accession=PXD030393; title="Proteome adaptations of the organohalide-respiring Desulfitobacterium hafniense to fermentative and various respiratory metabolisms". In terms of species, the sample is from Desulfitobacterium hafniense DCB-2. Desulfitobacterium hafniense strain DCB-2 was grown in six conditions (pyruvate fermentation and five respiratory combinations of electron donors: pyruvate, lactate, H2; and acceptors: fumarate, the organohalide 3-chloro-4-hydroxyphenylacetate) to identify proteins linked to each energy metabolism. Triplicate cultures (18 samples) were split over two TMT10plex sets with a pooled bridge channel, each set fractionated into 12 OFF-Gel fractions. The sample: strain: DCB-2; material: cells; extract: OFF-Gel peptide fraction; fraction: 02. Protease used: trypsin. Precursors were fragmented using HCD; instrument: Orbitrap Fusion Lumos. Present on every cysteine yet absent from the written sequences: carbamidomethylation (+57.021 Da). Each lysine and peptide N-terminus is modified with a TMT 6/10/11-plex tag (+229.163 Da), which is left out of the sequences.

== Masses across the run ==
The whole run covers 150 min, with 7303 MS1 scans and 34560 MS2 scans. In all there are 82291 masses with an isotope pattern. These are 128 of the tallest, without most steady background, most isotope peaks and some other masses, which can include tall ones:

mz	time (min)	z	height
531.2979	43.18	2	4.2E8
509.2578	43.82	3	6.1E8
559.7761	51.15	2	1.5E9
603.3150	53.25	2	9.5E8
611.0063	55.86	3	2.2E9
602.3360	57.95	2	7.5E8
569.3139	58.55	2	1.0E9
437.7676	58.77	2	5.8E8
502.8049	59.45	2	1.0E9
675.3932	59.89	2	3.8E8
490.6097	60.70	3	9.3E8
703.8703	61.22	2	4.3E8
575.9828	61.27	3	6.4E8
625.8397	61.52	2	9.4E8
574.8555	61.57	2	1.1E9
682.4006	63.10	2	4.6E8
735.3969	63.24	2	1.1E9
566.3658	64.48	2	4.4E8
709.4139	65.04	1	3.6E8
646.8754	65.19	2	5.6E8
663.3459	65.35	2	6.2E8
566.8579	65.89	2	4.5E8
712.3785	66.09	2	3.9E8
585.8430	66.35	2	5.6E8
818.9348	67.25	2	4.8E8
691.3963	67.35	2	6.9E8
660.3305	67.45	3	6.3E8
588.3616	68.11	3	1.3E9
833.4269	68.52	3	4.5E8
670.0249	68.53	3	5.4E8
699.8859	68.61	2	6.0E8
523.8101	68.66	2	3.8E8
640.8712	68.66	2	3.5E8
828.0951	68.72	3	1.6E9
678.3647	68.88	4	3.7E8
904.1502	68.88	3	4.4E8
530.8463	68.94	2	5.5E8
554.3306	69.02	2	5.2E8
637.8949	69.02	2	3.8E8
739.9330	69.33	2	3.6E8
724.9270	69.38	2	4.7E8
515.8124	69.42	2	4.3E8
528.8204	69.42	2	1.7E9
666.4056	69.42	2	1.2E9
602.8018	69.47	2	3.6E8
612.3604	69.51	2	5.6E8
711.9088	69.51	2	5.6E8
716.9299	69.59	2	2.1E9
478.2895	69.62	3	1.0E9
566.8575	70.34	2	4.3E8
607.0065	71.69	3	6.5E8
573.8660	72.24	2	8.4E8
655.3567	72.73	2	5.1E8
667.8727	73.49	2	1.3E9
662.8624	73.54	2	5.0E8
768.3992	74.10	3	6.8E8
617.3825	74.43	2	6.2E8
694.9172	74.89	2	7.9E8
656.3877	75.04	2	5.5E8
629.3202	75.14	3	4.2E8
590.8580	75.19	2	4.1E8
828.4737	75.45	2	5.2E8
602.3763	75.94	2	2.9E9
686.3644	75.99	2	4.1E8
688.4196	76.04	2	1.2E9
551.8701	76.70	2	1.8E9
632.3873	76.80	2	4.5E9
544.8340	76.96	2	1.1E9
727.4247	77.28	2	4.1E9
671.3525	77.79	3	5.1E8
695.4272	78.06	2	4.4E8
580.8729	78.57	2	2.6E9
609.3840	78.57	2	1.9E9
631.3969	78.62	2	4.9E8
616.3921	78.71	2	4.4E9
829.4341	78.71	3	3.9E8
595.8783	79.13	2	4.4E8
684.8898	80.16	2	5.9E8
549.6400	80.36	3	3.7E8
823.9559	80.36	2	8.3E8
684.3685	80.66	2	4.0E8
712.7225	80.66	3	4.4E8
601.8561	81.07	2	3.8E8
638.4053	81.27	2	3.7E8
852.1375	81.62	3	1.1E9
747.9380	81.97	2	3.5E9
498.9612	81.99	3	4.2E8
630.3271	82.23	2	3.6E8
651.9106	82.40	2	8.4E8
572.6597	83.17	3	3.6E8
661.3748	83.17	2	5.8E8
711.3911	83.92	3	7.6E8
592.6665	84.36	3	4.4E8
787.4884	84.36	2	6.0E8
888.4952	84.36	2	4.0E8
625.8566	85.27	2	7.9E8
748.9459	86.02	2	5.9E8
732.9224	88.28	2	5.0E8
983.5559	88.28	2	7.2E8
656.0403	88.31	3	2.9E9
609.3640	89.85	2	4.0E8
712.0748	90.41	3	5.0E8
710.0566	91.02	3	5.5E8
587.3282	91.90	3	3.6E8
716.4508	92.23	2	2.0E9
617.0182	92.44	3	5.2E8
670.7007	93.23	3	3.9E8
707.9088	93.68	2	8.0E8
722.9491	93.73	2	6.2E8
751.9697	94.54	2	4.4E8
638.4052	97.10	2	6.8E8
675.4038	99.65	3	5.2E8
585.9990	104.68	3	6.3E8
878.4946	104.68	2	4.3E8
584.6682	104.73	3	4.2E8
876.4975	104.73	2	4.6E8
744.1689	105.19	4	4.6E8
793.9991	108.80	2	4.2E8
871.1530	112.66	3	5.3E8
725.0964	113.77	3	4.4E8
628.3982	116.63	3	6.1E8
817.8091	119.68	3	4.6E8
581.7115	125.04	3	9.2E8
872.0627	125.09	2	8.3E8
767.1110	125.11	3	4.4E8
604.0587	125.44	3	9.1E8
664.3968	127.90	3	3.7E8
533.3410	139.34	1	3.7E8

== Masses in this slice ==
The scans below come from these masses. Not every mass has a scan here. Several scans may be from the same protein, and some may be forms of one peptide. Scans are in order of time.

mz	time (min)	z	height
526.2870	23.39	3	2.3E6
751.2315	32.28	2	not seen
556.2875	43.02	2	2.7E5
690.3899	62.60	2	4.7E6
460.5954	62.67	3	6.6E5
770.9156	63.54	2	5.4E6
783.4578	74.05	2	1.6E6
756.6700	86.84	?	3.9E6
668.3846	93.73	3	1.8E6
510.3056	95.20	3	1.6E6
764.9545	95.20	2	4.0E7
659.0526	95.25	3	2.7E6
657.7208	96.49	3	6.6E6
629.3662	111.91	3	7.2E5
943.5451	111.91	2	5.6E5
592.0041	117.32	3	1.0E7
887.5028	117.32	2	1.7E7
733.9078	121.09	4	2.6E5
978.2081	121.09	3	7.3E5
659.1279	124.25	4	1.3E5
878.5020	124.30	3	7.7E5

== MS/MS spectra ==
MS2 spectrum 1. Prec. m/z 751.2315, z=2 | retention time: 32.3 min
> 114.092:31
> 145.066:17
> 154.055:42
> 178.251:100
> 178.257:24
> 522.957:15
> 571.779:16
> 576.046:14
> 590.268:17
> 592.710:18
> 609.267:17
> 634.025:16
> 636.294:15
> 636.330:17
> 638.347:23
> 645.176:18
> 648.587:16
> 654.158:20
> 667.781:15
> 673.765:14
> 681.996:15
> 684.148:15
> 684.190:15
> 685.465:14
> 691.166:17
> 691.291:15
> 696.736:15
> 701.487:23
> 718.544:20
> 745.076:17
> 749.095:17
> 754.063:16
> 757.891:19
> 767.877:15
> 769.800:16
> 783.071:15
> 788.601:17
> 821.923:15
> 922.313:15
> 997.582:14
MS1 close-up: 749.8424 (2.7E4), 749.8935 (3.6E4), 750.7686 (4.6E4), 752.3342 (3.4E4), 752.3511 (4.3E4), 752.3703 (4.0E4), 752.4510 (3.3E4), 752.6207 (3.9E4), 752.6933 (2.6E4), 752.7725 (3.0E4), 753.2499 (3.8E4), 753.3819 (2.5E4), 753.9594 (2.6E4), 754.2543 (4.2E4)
Assigned peaks: no ion series assigned
Candidate: none found

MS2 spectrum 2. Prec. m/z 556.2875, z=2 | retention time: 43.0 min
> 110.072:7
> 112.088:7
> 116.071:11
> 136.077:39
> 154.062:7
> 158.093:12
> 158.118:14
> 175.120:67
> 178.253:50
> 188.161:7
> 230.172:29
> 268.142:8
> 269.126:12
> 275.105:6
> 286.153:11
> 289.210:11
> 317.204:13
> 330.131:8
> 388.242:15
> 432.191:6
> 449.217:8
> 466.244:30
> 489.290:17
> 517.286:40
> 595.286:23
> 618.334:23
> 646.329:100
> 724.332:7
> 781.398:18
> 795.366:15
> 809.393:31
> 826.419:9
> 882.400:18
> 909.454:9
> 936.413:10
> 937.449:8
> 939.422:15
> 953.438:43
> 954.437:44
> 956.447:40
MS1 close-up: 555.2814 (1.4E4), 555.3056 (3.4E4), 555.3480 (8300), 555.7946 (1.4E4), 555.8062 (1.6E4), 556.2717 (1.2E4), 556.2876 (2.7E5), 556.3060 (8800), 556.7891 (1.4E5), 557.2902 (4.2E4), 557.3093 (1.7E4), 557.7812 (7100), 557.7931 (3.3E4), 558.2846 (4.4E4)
Assigned peaks: b4 at 646.329, y1 at 175.120, b3 at 517.286, immonium Y at 136.077, b5 at 809.393, y3 at 466.244, whole tag at 230.172, a4 at 618.334, y4 at 595.286, a5 at 781.398, a3 at 489.290, y6 at 795.366, b2 at 388.242, b1 at 317.204, y1-17 at 158.093, a1 at 289.210, y2-17 at 286.153, a6 at 909.454, b6 at 937.449, y3-17 at 449.217, AEE internal at 330.131, immonium R-17 at 112.088, y5 at 724.332
Candidate: SAEEYQR
Conf.: confident, 99%

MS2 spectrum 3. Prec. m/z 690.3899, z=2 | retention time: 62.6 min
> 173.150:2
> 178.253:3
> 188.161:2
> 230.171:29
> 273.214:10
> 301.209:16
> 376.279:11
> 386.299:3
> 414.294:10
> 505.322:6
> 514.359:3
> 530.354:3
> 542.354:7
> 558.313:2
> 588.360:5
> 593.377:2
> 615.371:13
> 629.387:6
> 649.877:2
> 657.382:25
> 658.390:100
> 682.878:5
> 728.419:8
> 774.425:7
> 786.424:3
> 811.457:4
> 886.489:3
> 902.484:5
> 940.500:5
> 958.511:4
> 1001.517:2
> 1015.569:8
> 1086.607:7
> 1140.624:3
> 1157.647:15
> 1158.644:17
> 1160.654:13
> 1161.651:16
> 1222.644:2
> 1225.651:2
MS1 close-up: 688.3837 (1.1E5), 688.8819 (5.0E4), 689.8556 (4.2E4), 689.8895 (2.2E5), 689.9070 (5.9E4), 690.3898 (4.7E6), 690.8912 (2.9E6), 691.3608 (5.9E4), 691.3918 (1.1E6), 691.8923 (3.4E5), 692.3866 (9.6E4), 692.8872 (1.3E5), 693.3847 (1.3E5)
Assigned peaks: whole tag at 230.171, b1 at 301.209, y1 at 376.279, a1 at 273.214, y8-64 at 1015.569, b8-64 at 940.500, b6 at 786.424, y3-64 at 530.354, b4 at 558.313
Candidate: AAGEIDM(ox)AK
Conf.: likely, 80%
Other candidates: QIAADM(ox)EK, unlikely, 5%; other, unlikely, 15%

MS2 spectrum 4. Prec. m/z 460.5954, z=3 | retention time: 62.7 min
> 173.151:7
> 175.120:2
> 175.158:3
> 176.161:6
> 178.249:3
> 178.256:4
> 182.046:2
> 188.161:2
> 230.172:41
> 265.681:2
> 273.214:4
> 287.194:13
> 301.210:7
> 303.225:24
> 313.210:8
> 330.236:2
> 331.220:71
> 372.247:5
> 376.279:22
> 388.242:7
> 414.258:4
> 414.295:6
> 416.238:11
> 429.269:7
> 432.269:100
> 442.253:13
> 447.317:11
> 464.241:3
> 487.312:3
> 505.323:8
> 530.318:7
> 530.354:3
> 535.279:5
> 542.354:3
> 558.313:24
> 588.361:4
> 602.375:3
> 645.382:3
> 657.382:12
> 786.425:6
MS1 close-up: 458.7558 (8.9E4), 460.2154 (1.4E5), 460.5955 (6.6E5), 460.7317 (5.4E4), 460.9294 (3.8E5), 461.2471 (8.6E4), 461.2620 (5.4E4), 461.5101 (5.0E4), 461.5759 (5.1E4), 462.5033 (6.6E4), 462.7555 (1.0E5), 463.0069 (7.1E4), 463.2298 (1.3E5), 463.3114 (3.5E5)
Assigned peaks: whole tag at 230.172, b4 at 558.313, y1 at 376.279, y2 at 447.317, a4 at 530.318, b1 at 301.210, b3 at 429.269, b6 at 786.425, b2 at 372.247, a1 at 273.214, y4-64 at 645.382, y3-64 at 530.354
Candidate: AAGEIDM(ox)AK
Conf.: confident, 99%

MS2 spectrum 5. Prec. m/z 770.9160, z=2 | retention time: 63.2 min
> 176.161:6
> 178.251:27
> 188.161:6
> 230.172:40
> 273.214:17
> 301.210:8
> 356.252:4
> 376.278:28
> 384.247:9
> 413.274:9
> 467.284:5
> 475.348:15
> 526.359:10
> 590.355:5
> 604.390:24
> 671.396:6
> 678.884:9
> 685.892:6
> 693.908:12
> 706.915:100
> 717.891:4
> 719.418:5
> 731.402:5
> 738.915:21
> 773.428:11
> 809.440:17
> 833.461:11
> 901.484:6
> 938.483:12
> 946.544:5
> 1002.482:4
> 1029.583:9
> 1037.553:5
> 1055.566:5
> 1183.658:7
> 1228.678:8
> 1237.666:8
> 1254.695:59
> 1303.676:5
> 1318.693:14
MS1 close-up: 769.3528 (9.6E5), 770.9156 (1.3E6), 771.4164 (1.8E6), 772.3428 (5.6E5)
Assigned peaks: no ion series assigned
Candidate: not identified

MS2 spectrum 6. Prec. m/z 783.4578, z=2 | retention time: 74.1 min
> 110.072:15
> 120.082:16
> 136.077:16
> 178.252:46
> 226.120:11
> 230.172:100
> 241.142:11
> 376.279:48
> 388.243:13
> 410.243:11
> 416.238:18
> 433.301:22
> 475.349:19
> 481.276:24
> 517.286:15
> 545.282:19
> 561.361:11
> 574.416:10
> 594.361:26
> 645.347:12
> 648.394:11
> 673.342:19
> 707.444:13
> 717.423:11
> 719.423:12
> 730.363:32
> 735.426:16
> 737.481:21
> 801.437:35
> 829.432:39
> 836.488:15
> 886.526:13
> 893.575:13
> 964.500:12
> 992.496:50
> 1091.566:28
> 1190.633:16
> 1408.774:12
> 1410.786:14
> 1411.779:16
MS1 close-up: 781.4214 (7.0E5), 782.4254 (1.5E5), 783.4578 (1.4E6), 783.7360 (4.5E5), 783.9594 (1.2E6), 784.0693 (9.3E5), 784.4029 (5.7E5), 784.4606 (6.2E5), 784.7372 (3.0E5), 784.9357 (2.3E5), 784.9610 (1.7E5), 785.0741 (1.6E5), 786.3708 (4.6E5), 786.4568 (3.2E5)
Assigned peaks: whole tag at 230.172, b7 at 992.496, y1 at 376.279, b6 at 829.432, a6 at 801.437, b5 at 730.363, b8 at 1091.566, y4 at 737.481, b3 at 545.282, y2 at 475.349, b4 at 673.342, b2 at 416.238, immonium Y at 136.077, b9 at 1190.633, a3 at 517.286, y6 at 893.575, a2 at 388.243, a7 at 964.500, a4 at 645.347, y3 at 574.416
Candidate: GEEQGVYVVK
Conf.: confident, 99%

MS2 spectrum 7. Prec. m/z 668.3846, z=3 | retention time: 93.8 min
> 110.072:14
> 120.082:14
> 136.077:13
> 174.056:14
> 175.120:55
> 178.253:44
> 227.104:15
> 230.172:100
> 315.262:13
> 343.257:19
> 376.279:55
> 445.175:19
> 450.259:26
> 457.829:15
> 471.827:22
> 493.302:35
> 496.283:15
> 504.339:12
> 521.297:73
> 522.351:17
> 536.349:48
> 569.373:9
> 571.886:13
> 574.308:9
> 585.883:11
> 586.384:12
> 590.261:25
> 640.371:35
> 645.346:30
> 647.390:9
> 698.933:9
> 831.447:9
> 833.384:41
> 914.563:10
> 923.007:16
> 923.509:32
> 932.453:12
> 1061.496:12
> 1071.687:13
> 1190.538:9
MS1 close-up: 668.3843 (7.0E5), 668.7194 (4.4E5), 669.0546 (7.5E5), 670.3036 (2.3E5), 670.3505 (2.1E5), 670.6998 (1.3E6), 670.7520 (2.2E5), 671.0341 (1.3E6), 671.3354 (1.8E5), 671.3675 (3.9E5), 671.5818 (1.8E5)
Assigned peaks: whole tag at 230.172, y1 at 175.120, b5^2 at 536.349, y6 at 833.384, y4-17 at 590.261, b4^2 at 471.827, b1 at 343.257, PEW(diox) internal at 445.175, b5 at 1071.687, a1 at 315.262, b6^2 13C at 586.384, y7 at 932.453, y8 at 1061.496, b6^2 at 585.883, y9 at 1190.538, b8^2 at 698.933
Candidate: LKLEEVPEW(diox)VDR
Conf.: probable, 85%
Other candidates: other, unlikely, 15%

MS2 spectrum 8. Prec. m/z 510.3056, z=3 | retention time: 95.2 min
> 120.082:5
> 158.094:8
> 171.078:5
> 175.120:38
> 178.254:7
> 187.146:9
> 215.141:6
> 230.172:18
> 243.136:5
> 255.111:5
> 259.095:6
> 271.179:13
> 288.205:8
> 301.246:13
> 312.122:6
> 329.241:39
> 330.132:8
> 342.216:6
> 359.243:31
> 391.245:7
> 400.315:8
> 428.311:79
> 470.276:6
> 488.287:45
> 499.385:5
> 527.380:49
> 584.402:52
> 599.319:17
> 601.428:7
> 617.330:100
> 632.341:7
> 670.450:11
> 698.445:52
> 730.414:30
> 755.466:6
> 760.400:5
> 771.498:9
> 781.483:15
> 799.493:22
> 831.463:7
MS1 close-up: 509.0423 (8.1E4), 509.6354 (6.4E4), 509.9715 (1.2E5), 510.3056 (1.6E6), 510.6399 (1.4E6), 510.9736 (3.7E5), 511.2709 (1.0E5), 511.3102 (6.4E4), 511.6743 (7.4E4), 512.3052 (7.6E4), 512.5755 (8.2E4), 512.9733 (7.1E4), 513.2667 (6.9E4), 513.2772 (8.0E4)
Assigned peaks: y5 at 617.330, b2 at 428.311, b4 at 584.402, b5 at 698.445, b3 at 527.380, y4 at 488.287, b1 at 329.241, y1 at 175.120, y3 at 359.243, y6 at 730.414, b6 at 799.493, whole tag at 230.172, y5-18 at 599.319, b6-18 at 781.483, y2-17 at 271.179, a1 at 301.246, a5 at 670.450, a6 at 771.498, TL-28 internal at 187.146, y1-17 at 158.094, EEA internal at 330.132, y2 at 288.205, a2 at 400.315, y7 at 831.463, EEA-18 internal at 312.122, EE internal at 259.095, y3-17 at 342.216, y4-18 at 470.276, TL internal at 215.141, a3 at 499.385, LE internal at 243.136
Candidate: VVVGNTLEEALR
Conf.: confident, 99%

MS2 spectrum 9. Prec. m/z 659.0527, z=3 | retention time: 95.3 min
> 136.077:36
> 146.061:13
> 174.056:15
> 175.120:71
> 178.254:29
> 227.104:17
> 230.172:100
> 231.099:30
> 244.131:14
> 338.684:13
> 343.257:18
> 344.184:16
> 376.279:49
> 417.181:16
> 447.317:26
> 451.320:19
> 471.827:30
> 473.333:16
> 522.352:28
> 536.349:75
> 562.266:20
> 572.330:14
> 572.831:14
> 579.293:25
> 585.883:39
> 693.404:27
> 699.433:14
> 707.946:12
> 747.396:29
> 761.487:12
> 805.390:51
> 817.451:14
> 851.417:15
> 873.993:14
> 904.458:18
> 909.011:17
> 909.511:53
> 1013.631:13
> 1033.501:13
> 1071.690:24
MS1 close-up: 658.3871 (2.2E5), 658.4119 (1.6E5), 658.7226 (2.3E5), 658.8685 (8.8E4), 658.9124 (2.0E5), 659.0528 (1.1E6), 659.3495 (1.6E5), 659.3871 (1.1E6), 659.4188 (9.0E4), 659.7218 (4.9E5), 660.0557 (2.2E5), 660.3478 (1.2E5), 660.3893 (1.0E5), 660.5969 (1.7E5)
Compared with scan 7, this peptide measures about 28.00 Da lighter. The peaks in common include that scan's b1, b4^2, b5, b5^2, b6^2 and y1. Moved by the same mass: scan 7's y6 to 805.390, y7 to 904.458, y8 to 1033.501.
Assigned peaks: whole tag at 230.172, b5^2 at 536.349, y1 at 175.120, y6 at 805.390, b6^2 at 585.883, b4^2 at 471.827, y4 at 579.293, b5 at 1071.690, y4-17 at 562.266, y7 at 904.458, b1 at 343.257, PEW(kyn) internal at 417.181, y8 at 1033.501
Candidate: LKLEEVPEW(kyn)VDR
Conf.: probable, 85%
Other candidates: other, unlikely, 15%

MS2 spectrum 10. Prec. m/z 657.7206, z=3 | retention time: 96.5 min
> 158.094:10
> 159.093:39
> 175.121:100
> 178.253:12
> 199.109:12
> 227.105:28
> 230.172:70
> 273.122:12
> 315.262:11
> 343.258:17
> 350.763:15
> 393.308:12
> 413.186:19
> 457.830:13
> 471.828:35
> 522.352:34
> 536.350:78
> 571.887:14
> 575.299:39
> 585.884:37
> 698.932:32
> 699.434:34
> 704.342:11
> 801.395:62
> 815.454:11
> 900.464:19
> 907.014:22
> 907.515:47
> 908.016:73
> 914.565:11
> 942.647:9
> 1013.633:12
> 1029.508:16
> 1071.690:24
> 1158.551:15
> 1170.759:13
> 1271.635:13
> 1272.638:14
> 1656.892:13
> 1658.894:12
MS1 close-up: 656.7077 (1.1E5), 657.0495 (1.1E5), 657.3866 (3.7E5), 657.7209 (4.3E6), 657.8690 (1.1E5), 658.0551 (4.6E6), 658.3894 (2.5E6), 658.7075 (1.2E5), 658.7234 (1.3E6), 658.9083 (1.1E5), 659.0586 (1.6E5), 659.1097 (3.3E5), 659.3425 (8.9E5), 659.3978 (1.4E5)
Relative to scan 9, the neutral mass is about 4.00 Da lighter. The peaks in common include scan 9's b1, b4^2, b5, b5^2, b6^2 and y1. Shifted by that mass: scan 9's y4 to 575.299, y6 to 801.395, y7 to 900.464, y8 to 1029.508.
Assigned peaks: y1 at 175.121, b5^2 at 536.350, whole tag at 230.172, y6 at 801.395, y4 at 575.299, immonium W at 159.093, b6^2 at 585.884, b4^2 at 471.828, b8^2 13C at 699.434, b8^2 at 698.932, PE internal at 227.105, b5 at 1071.690, PEW internal at 413.186, y7 at 900.464, b1 at 343.258, y8 at 1029.508, b2^2 at 350.763, y9 at 1158.551, y10 13C at 1272.638, y10 at 1271.635, b6 at 1170.759, y2-17 at 273.122, PE-28 internal at 199.109, y5 at 704.342, a1 at 315.262, y1-17 at 158.094, b4 at 942.647
Candidate: LKLEEVPEWVDR
Conf.: confident, 99%

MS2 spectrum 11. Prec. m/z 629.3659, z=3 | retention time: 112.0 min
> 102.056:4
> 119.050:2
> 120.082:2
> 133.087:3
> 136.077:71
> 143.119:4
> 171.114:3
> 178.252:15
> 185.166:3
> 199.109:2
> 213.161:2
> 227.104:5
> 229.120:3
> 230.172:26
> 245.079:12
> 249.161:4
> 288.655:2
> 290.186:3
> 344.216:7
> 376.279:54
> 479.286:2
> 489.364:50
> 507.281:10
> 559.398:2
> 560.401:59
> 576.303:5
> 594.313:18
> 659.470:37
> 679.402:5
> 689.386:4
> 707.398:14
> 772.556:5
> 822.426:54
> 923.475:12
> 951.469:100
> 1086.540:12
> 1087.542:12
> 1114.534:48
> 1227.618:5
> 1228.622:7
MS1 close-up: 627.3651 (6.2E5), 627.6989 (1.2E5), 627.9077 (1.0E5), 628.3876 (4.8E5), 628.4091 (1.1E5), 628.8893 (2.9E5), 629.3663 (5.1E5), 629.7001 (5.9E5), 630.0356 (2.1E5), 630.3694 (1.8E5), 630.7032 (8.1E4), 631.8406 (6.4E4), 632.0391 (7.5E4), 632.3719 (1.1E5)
Assigned peaks: b6 at 951.469, immonium Y at 136.077, y3 at 560.401, b5 at 822.426, y1 at 376.279, y2 at 489.364, b7 at 1114.534, y4 at 659.470, whole tag at 230.172, b3 at 594.313, b4 at 707.398, a6 at 923.475, a7 13C at 1087.542, DE internal at 245.079, a7 at 1086.540, b2 at 507.281, b8 13C at 1228.622, b1 at 344.216, y5 at 772.556, b8 at 1227.618, a4 at 679.402, b3-18 at 576.303, immonium E at 102.056, VA-28 internal at 143.119, b4-18 at 689.386, LD internal at 229.120, VA internal at 171.114, IV-28 internal at 185.166, a2 at 479.286, IV internal at 213.161
Candidate: NYSLDEYIVALK
Conf.: confident, 99%

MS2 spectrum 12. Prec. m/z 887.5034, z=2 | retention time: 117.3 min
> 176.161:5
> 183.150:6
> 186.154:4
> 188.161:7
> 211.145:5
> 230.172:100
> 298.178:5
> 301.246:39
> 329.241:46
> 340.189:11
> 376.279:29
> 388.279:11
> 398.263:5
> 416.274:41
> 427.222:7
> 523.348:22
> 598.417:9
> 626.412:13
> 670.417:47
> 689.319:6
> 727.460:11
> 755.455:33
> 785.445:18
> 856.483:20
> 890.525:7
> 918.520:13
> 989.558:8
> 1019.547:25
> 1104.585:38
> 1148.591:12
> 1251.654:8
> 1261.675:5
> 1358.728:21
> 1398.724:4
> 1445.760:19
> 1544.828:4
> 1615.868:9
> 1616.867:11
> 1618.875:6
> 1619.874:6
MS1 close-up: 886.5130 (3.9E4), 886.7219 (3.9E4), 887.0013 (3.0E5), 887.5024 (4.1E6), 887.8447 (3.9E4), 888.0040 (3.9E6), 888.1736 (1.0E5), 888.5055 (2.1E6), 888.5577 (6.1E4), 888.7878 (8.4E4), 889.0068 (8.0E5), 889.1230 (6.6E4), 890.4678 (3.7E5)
Assigned peaks: whole tag at 230.172, y3 at 670.417, b1 at 329.241, b2 at 416.274, a1 at 301.246, b8 at 1104.585, b5 at 755.455, y1 at 376.279, y6 at 1019.547, y2 at 523.348, y9 at 1358.728, y5 at 856.483, y10 at 1445.760, y4 at 785.445, b4 at 626.412, b6 at 918.520, y7 at 1148.591, a2 at 388.279, a5 at 727.460, PLE internal at 340.189, a4 at 598.417, b7 at 989.558, b9 at 1251.654, SPLE internal at 427.222, a6 at 890.525, PLEYAD internal at 689.319, PL-28 internal at 183.150, y8 at 1261.675, PL internal at 211.145, b2-18 at 398.263, SPL internal at 298.178, b10 at 1398.724
Candidate: VSPLEYADFFK
Conf.: confident, 99%

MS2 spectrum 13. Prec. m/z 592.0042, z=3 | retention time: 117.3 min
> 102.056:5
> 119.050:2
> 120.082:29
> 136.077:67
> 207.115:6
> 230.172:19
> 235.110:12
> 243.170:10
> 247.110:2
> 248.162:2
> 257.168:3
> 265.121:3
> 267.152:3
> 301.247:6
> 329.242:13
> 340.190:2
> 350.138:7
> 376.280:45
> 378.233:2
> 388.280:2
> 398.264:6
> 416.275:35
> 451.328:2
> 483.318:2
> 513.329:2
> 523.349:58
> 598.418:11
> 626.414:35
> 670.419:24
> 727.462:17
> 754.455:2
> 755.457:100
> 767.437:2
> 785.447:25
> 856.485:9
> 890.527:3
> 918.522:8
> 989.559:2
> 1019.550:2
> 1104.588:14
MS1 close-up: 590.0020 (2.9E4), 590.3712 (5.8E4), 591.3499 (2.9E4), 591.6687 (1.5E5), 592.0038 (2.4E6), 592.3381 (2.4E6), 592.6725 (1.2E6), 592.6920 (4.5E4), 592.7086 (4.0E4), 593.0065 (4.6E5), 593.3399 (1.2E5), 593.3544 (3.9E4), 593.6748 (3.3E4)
The same neutral mass as scan 12, in a different charge state and at about the same time. Shared peaks include that scan's b7, b8, y1, y2, y3, y4, y5 and y6.
Assigned peaks: b5 at 755.457, immonium Y at 136.077, y2 at 523.349, y1 at 376.280, b4 at 626.414, b2 at 416.275, immonium F at 120.082, y4 at 785.447, y3 at 670.419, whole tag at 230.172, a5 at 727.462, b8 at 1104.588, b1 at 329.242, YA internal at 235.110, a4 at 598.418, y5 at 856.485, b6 at 918.522, YAD internal at 350.138, b2-18 at 398.264, YA-28 internal at 207.115, a1 at 301.247, immonium E at 102.056, a6 at 890.527, b3 at 513.329, a2 at 388.280, y4-18 at 767.437, b7 at 989.559, y6 at 1019.550, PLE internal at 340.190
Candidate: VSPLEYADFFK
Conf.: confident, 99%

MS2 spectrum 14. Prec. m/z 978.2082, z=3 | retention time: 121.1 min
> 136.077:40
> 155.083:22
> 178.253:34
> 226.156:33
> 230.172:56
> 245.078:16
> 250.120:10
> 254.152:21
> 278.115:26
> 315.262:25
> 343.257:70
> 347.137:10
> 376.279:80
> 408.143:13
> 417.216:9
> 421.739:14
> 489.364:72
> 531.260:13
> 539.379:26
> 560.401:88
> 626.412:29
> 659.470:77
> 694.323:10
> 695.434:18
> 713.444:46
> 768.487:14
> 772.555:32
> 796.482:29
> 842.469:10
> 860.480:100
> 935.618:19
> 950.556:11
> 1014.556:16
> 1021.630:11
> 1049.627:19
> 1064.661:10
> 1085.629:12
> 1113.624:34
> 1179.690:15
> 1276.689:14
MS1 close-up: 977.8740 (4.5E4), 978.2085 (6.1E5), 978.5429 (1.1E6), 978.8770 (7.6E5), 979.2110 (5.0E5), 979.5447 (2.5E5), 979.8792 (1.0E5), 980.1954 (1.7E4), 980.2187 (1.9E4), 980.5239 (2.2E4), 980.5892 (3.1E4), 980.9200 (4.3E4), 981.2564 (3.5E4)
Relative to scan 11, this peptide measures about 1046.53 Da heavier. Recurring here: scan 11's y1, y2, y3, y4 and y5.
Assigned peaks: b6 at 860.480, y3 at 560.401, y1 at 376.279, y4 at 659.470, y2 at 489.364, b1 at 343.257, whole tag at 230.172, b5 at 713.444, immonium Y at 136.077, b9 at 1113.624, y5 at 772.555, b6-64 at 796.482, b4 at 626.412, b3 at 539.379, YN internal at 278.115, a1 at 315.262, PG internal at 155.083, PGV internal at 254.152, y6 at 935.618, b9-64 at 1049.627, b5-18 at 695.434, DE internal at 245.078, b8 at 1014.556, y8 at 1179.690, b10 at 1276.689, DEY internal at 408.143, PGVYN internal at 531.260, a9 at 1085.629, b8-64 at 950.556, PGVYNY internal at 694.323, b6-18 at 842.469, y7 at 1064.661, YN-28 internal at 250.120, PGVY internal at 417.216
Candidate: IPVSSM(ox)PGVYNYSLDEYIVALK
Conf.: confident, 99%

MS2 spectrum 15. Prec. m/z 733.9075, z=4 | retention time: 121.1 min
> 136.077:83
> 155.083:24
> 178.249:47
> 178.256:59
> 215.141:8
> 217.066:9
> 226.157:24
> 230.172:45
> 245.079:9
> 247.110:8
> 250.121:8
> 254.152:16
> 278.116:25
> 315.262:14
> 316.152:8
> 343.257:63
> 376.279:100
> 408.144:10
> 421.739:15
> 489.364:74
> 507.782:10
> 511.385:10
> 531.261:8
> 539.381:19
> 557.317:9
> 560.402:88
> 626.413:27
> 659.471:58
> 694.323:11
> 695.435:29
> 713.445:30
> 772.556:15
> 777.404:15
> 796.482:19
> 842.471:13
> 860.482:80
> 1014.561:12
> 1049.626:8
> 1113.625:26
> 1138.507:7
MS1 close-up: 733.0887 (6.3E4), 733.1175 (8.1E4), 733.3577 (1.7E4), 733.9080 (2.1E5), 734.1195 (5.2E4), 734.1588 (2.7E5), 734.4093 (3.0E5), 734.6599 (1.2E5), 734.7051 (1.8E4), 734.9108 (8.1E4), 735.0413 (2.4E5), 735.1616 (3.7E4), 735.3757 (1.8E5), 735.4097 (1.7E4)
The same neutral mass as scan 14, in a different charge state and at about the same time. The peaks in common include scan 14's b6, b8, b9, y1, y2, y3, y4 and y5.
Assigned peaks: y1 at 376.279, y3 at 560.402, immonium Y at 136.077, b6 at 860.482, y2 at 489.364, b1 at 343.257, y4 at 659.471, whole tag at 230.172, b5 at 713.445, b5-18 at 695.435, b4 at 626.413, b9 at 1113.625, YN internal at 278.116, PG internal at 155.083, b3 at 539.381, b6-64 at 796.482, PGV internal at 254.152, y5 at 772.556, a1 at 315.262, b6-18 at 842.471, b8 at 1014.561, PGVYNY internal at 694.323, a3 at 511.385, DEY internal at 408.144, DE internal at 245.079, SLD internal at 316.152, b9-64 at 1049.626, PGVYN internal at 531.261, YN-28 internal at 250.121
Candidate: IPVSSM(ox)PGVYNYSLDEYIVALK
Conf.: confident, 99%

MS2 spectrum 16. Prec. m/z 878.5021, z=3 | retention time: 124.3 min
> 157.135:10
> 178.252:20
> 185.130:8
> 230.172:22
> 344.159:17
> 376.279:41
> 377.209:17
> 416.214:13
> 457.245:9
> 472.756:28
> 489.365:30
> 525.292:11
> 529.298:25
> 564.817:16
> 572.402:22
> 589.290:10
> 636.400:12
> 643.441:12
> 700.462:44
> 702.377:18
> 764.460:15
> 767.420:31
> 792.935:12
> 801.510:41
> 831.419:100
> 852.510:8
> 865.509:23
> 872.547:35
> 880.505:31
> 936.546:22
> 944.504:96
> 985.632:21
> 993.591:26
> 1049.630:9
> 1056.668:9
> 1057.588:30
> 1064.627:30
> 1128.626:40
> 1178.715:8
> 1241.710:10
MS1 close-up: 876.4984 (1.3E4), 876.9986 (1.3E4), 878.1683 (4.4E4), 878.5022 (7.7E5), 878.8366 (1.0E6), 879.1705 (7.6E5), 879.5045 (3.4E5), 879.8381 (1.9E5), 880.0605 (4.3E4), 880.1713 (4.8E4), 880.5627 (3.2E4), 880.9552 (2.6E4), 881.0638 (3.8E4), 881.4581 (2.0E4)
Assigned peaks: b5 at 831.419, b6 at 944.504, y5-64 at 700.462, y1 at 376.279, y6-64 at 801.510, b8 at 1128.626, y7-64 at 872.547, b6-64 at 880.505, b5-64 at 767.420, y2 at 489.365, b8-64 at 1064.627, b7 at 1057.588, b7-64 at 993.591, y6 at 865.509, whole tag at 230.172, y7 at 936.546, y3-64 at 572.402, y8-64 at 985.632, b4 at 702.377, GTNA internal at 344.159, b1 at 377.209, y5 at 764.460, y4-64 at 643.441, y3 at 636.400, b3-64 at 525.292, b9 at 1241.710, LA-28 internal at 157.135, b3 at 589.290, y8 at 1049.630, y9-64 at 1056.668, LA internal at 185.130
Candidate: M(ox)PDLEILALGTNALATGAM(ox)LK
Conf.: confident, 99%

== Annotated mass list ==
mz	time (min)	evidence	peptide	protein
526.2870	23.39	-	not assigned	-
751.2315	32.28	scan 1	not assigned	-
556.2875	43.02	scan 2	SAEEYQR	Pyruvate phosphate dikinase PEP/pyruvate-binding (B8FZV3)
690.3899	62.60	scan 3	AAGEIDM(ox)AK (uncertain)	Pyruvate phosphate dikinase PEP/pyruvate-binding (B8FZV3), if the peptide is right
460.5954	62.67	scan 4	AAGEIDM(ox)AK	Pyruvate phosphate dikinase PEP/pyruvate-binding (B8FZV3)
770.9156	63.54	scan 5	not assigned	-
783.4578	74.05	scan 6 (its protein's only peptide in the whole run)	GEEQGVYVVK	RND related barrel-sandwich hybrid domain-containing protein (B8FT42) (rests on one peptide)
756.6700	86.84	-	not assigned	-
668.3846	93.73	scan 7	LKLEEVPEW(diox)VDR	Uncharacterized protein (B8FYG5)
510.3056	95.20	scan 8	VVVGNTLEEALR	Uncharacterized protein (B8FYG5)
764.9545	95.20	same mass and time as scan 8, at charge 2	VVVGNTLEEALR	Uncharacterized protein (B8FYG5)
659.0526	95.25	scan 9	LKLEEVPEW(kyn)VDR	Uncharacterized protein (B8FYG5)
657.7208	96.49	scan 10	LKLEEVPEWVDR	Uncharacterized protein (B8FYG5)
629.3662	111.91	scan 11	NYSLDEYIVALK	Delta-aminolevulinic acid dehydratase (B8G2L9)
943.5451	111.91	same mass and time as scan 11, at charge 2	NYSLDEYIVALK	Delta-aminolevulinic acid dehydratase (B8G2L9)
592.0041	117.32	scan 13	VSPLEYADFFK	Uncharacterized protein (B8FYG5)
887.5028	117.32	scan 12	VSPLEYADFFK	Uncharacterized protein (B8FYG5)
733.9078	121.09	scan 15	IPVSSM(ox)PGVYNYSLDEYIVALK	Delta-aminolevulinic acid dehydratase (B8G2L9)
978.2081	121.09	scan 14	IPVSSM(ox)PGVYNYSLDEYIVALK	Delta-aminolevulinic acid dehydratase (B8G2L9)
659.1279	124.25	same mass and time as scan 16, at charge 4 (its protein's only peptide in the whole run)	M(ox)PDLEILALGTNALATGAM(ox)LK	DUF3842 family protein (B8FQW2) (rests on one peptide)
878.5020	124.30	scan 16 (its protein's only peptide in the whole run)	M(ox)PDLEILALGTNALATGAM(ox)LK	DUF3842 family protein (B8FQW2) (rests on one peptide)

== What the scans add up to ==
- Scans 2 and 4: 2 peptides of Pyruvate phosphate dikinase PEP/pyruvate-binding (Dhaf_1117, B8FZV3). These scans cover residues 370-376 and 607-615 of its 891 residues. Scan 3 may belong here too.
- Scans 7, 8, 9, 10, 12 and 13: 3 peptides of Uncharacterized protein (Dhaf_0992, B8FYG5). These scans cover residues 166-176, 280-291 and 433-444 of its 533 residues.
- Scans 11, 14 and 15: 2 peptides of Delta-aminolevulinic acid dehydratase (Dhaf_3351, B8G2L9). These scans cover residues 44-65 of its 326 residues.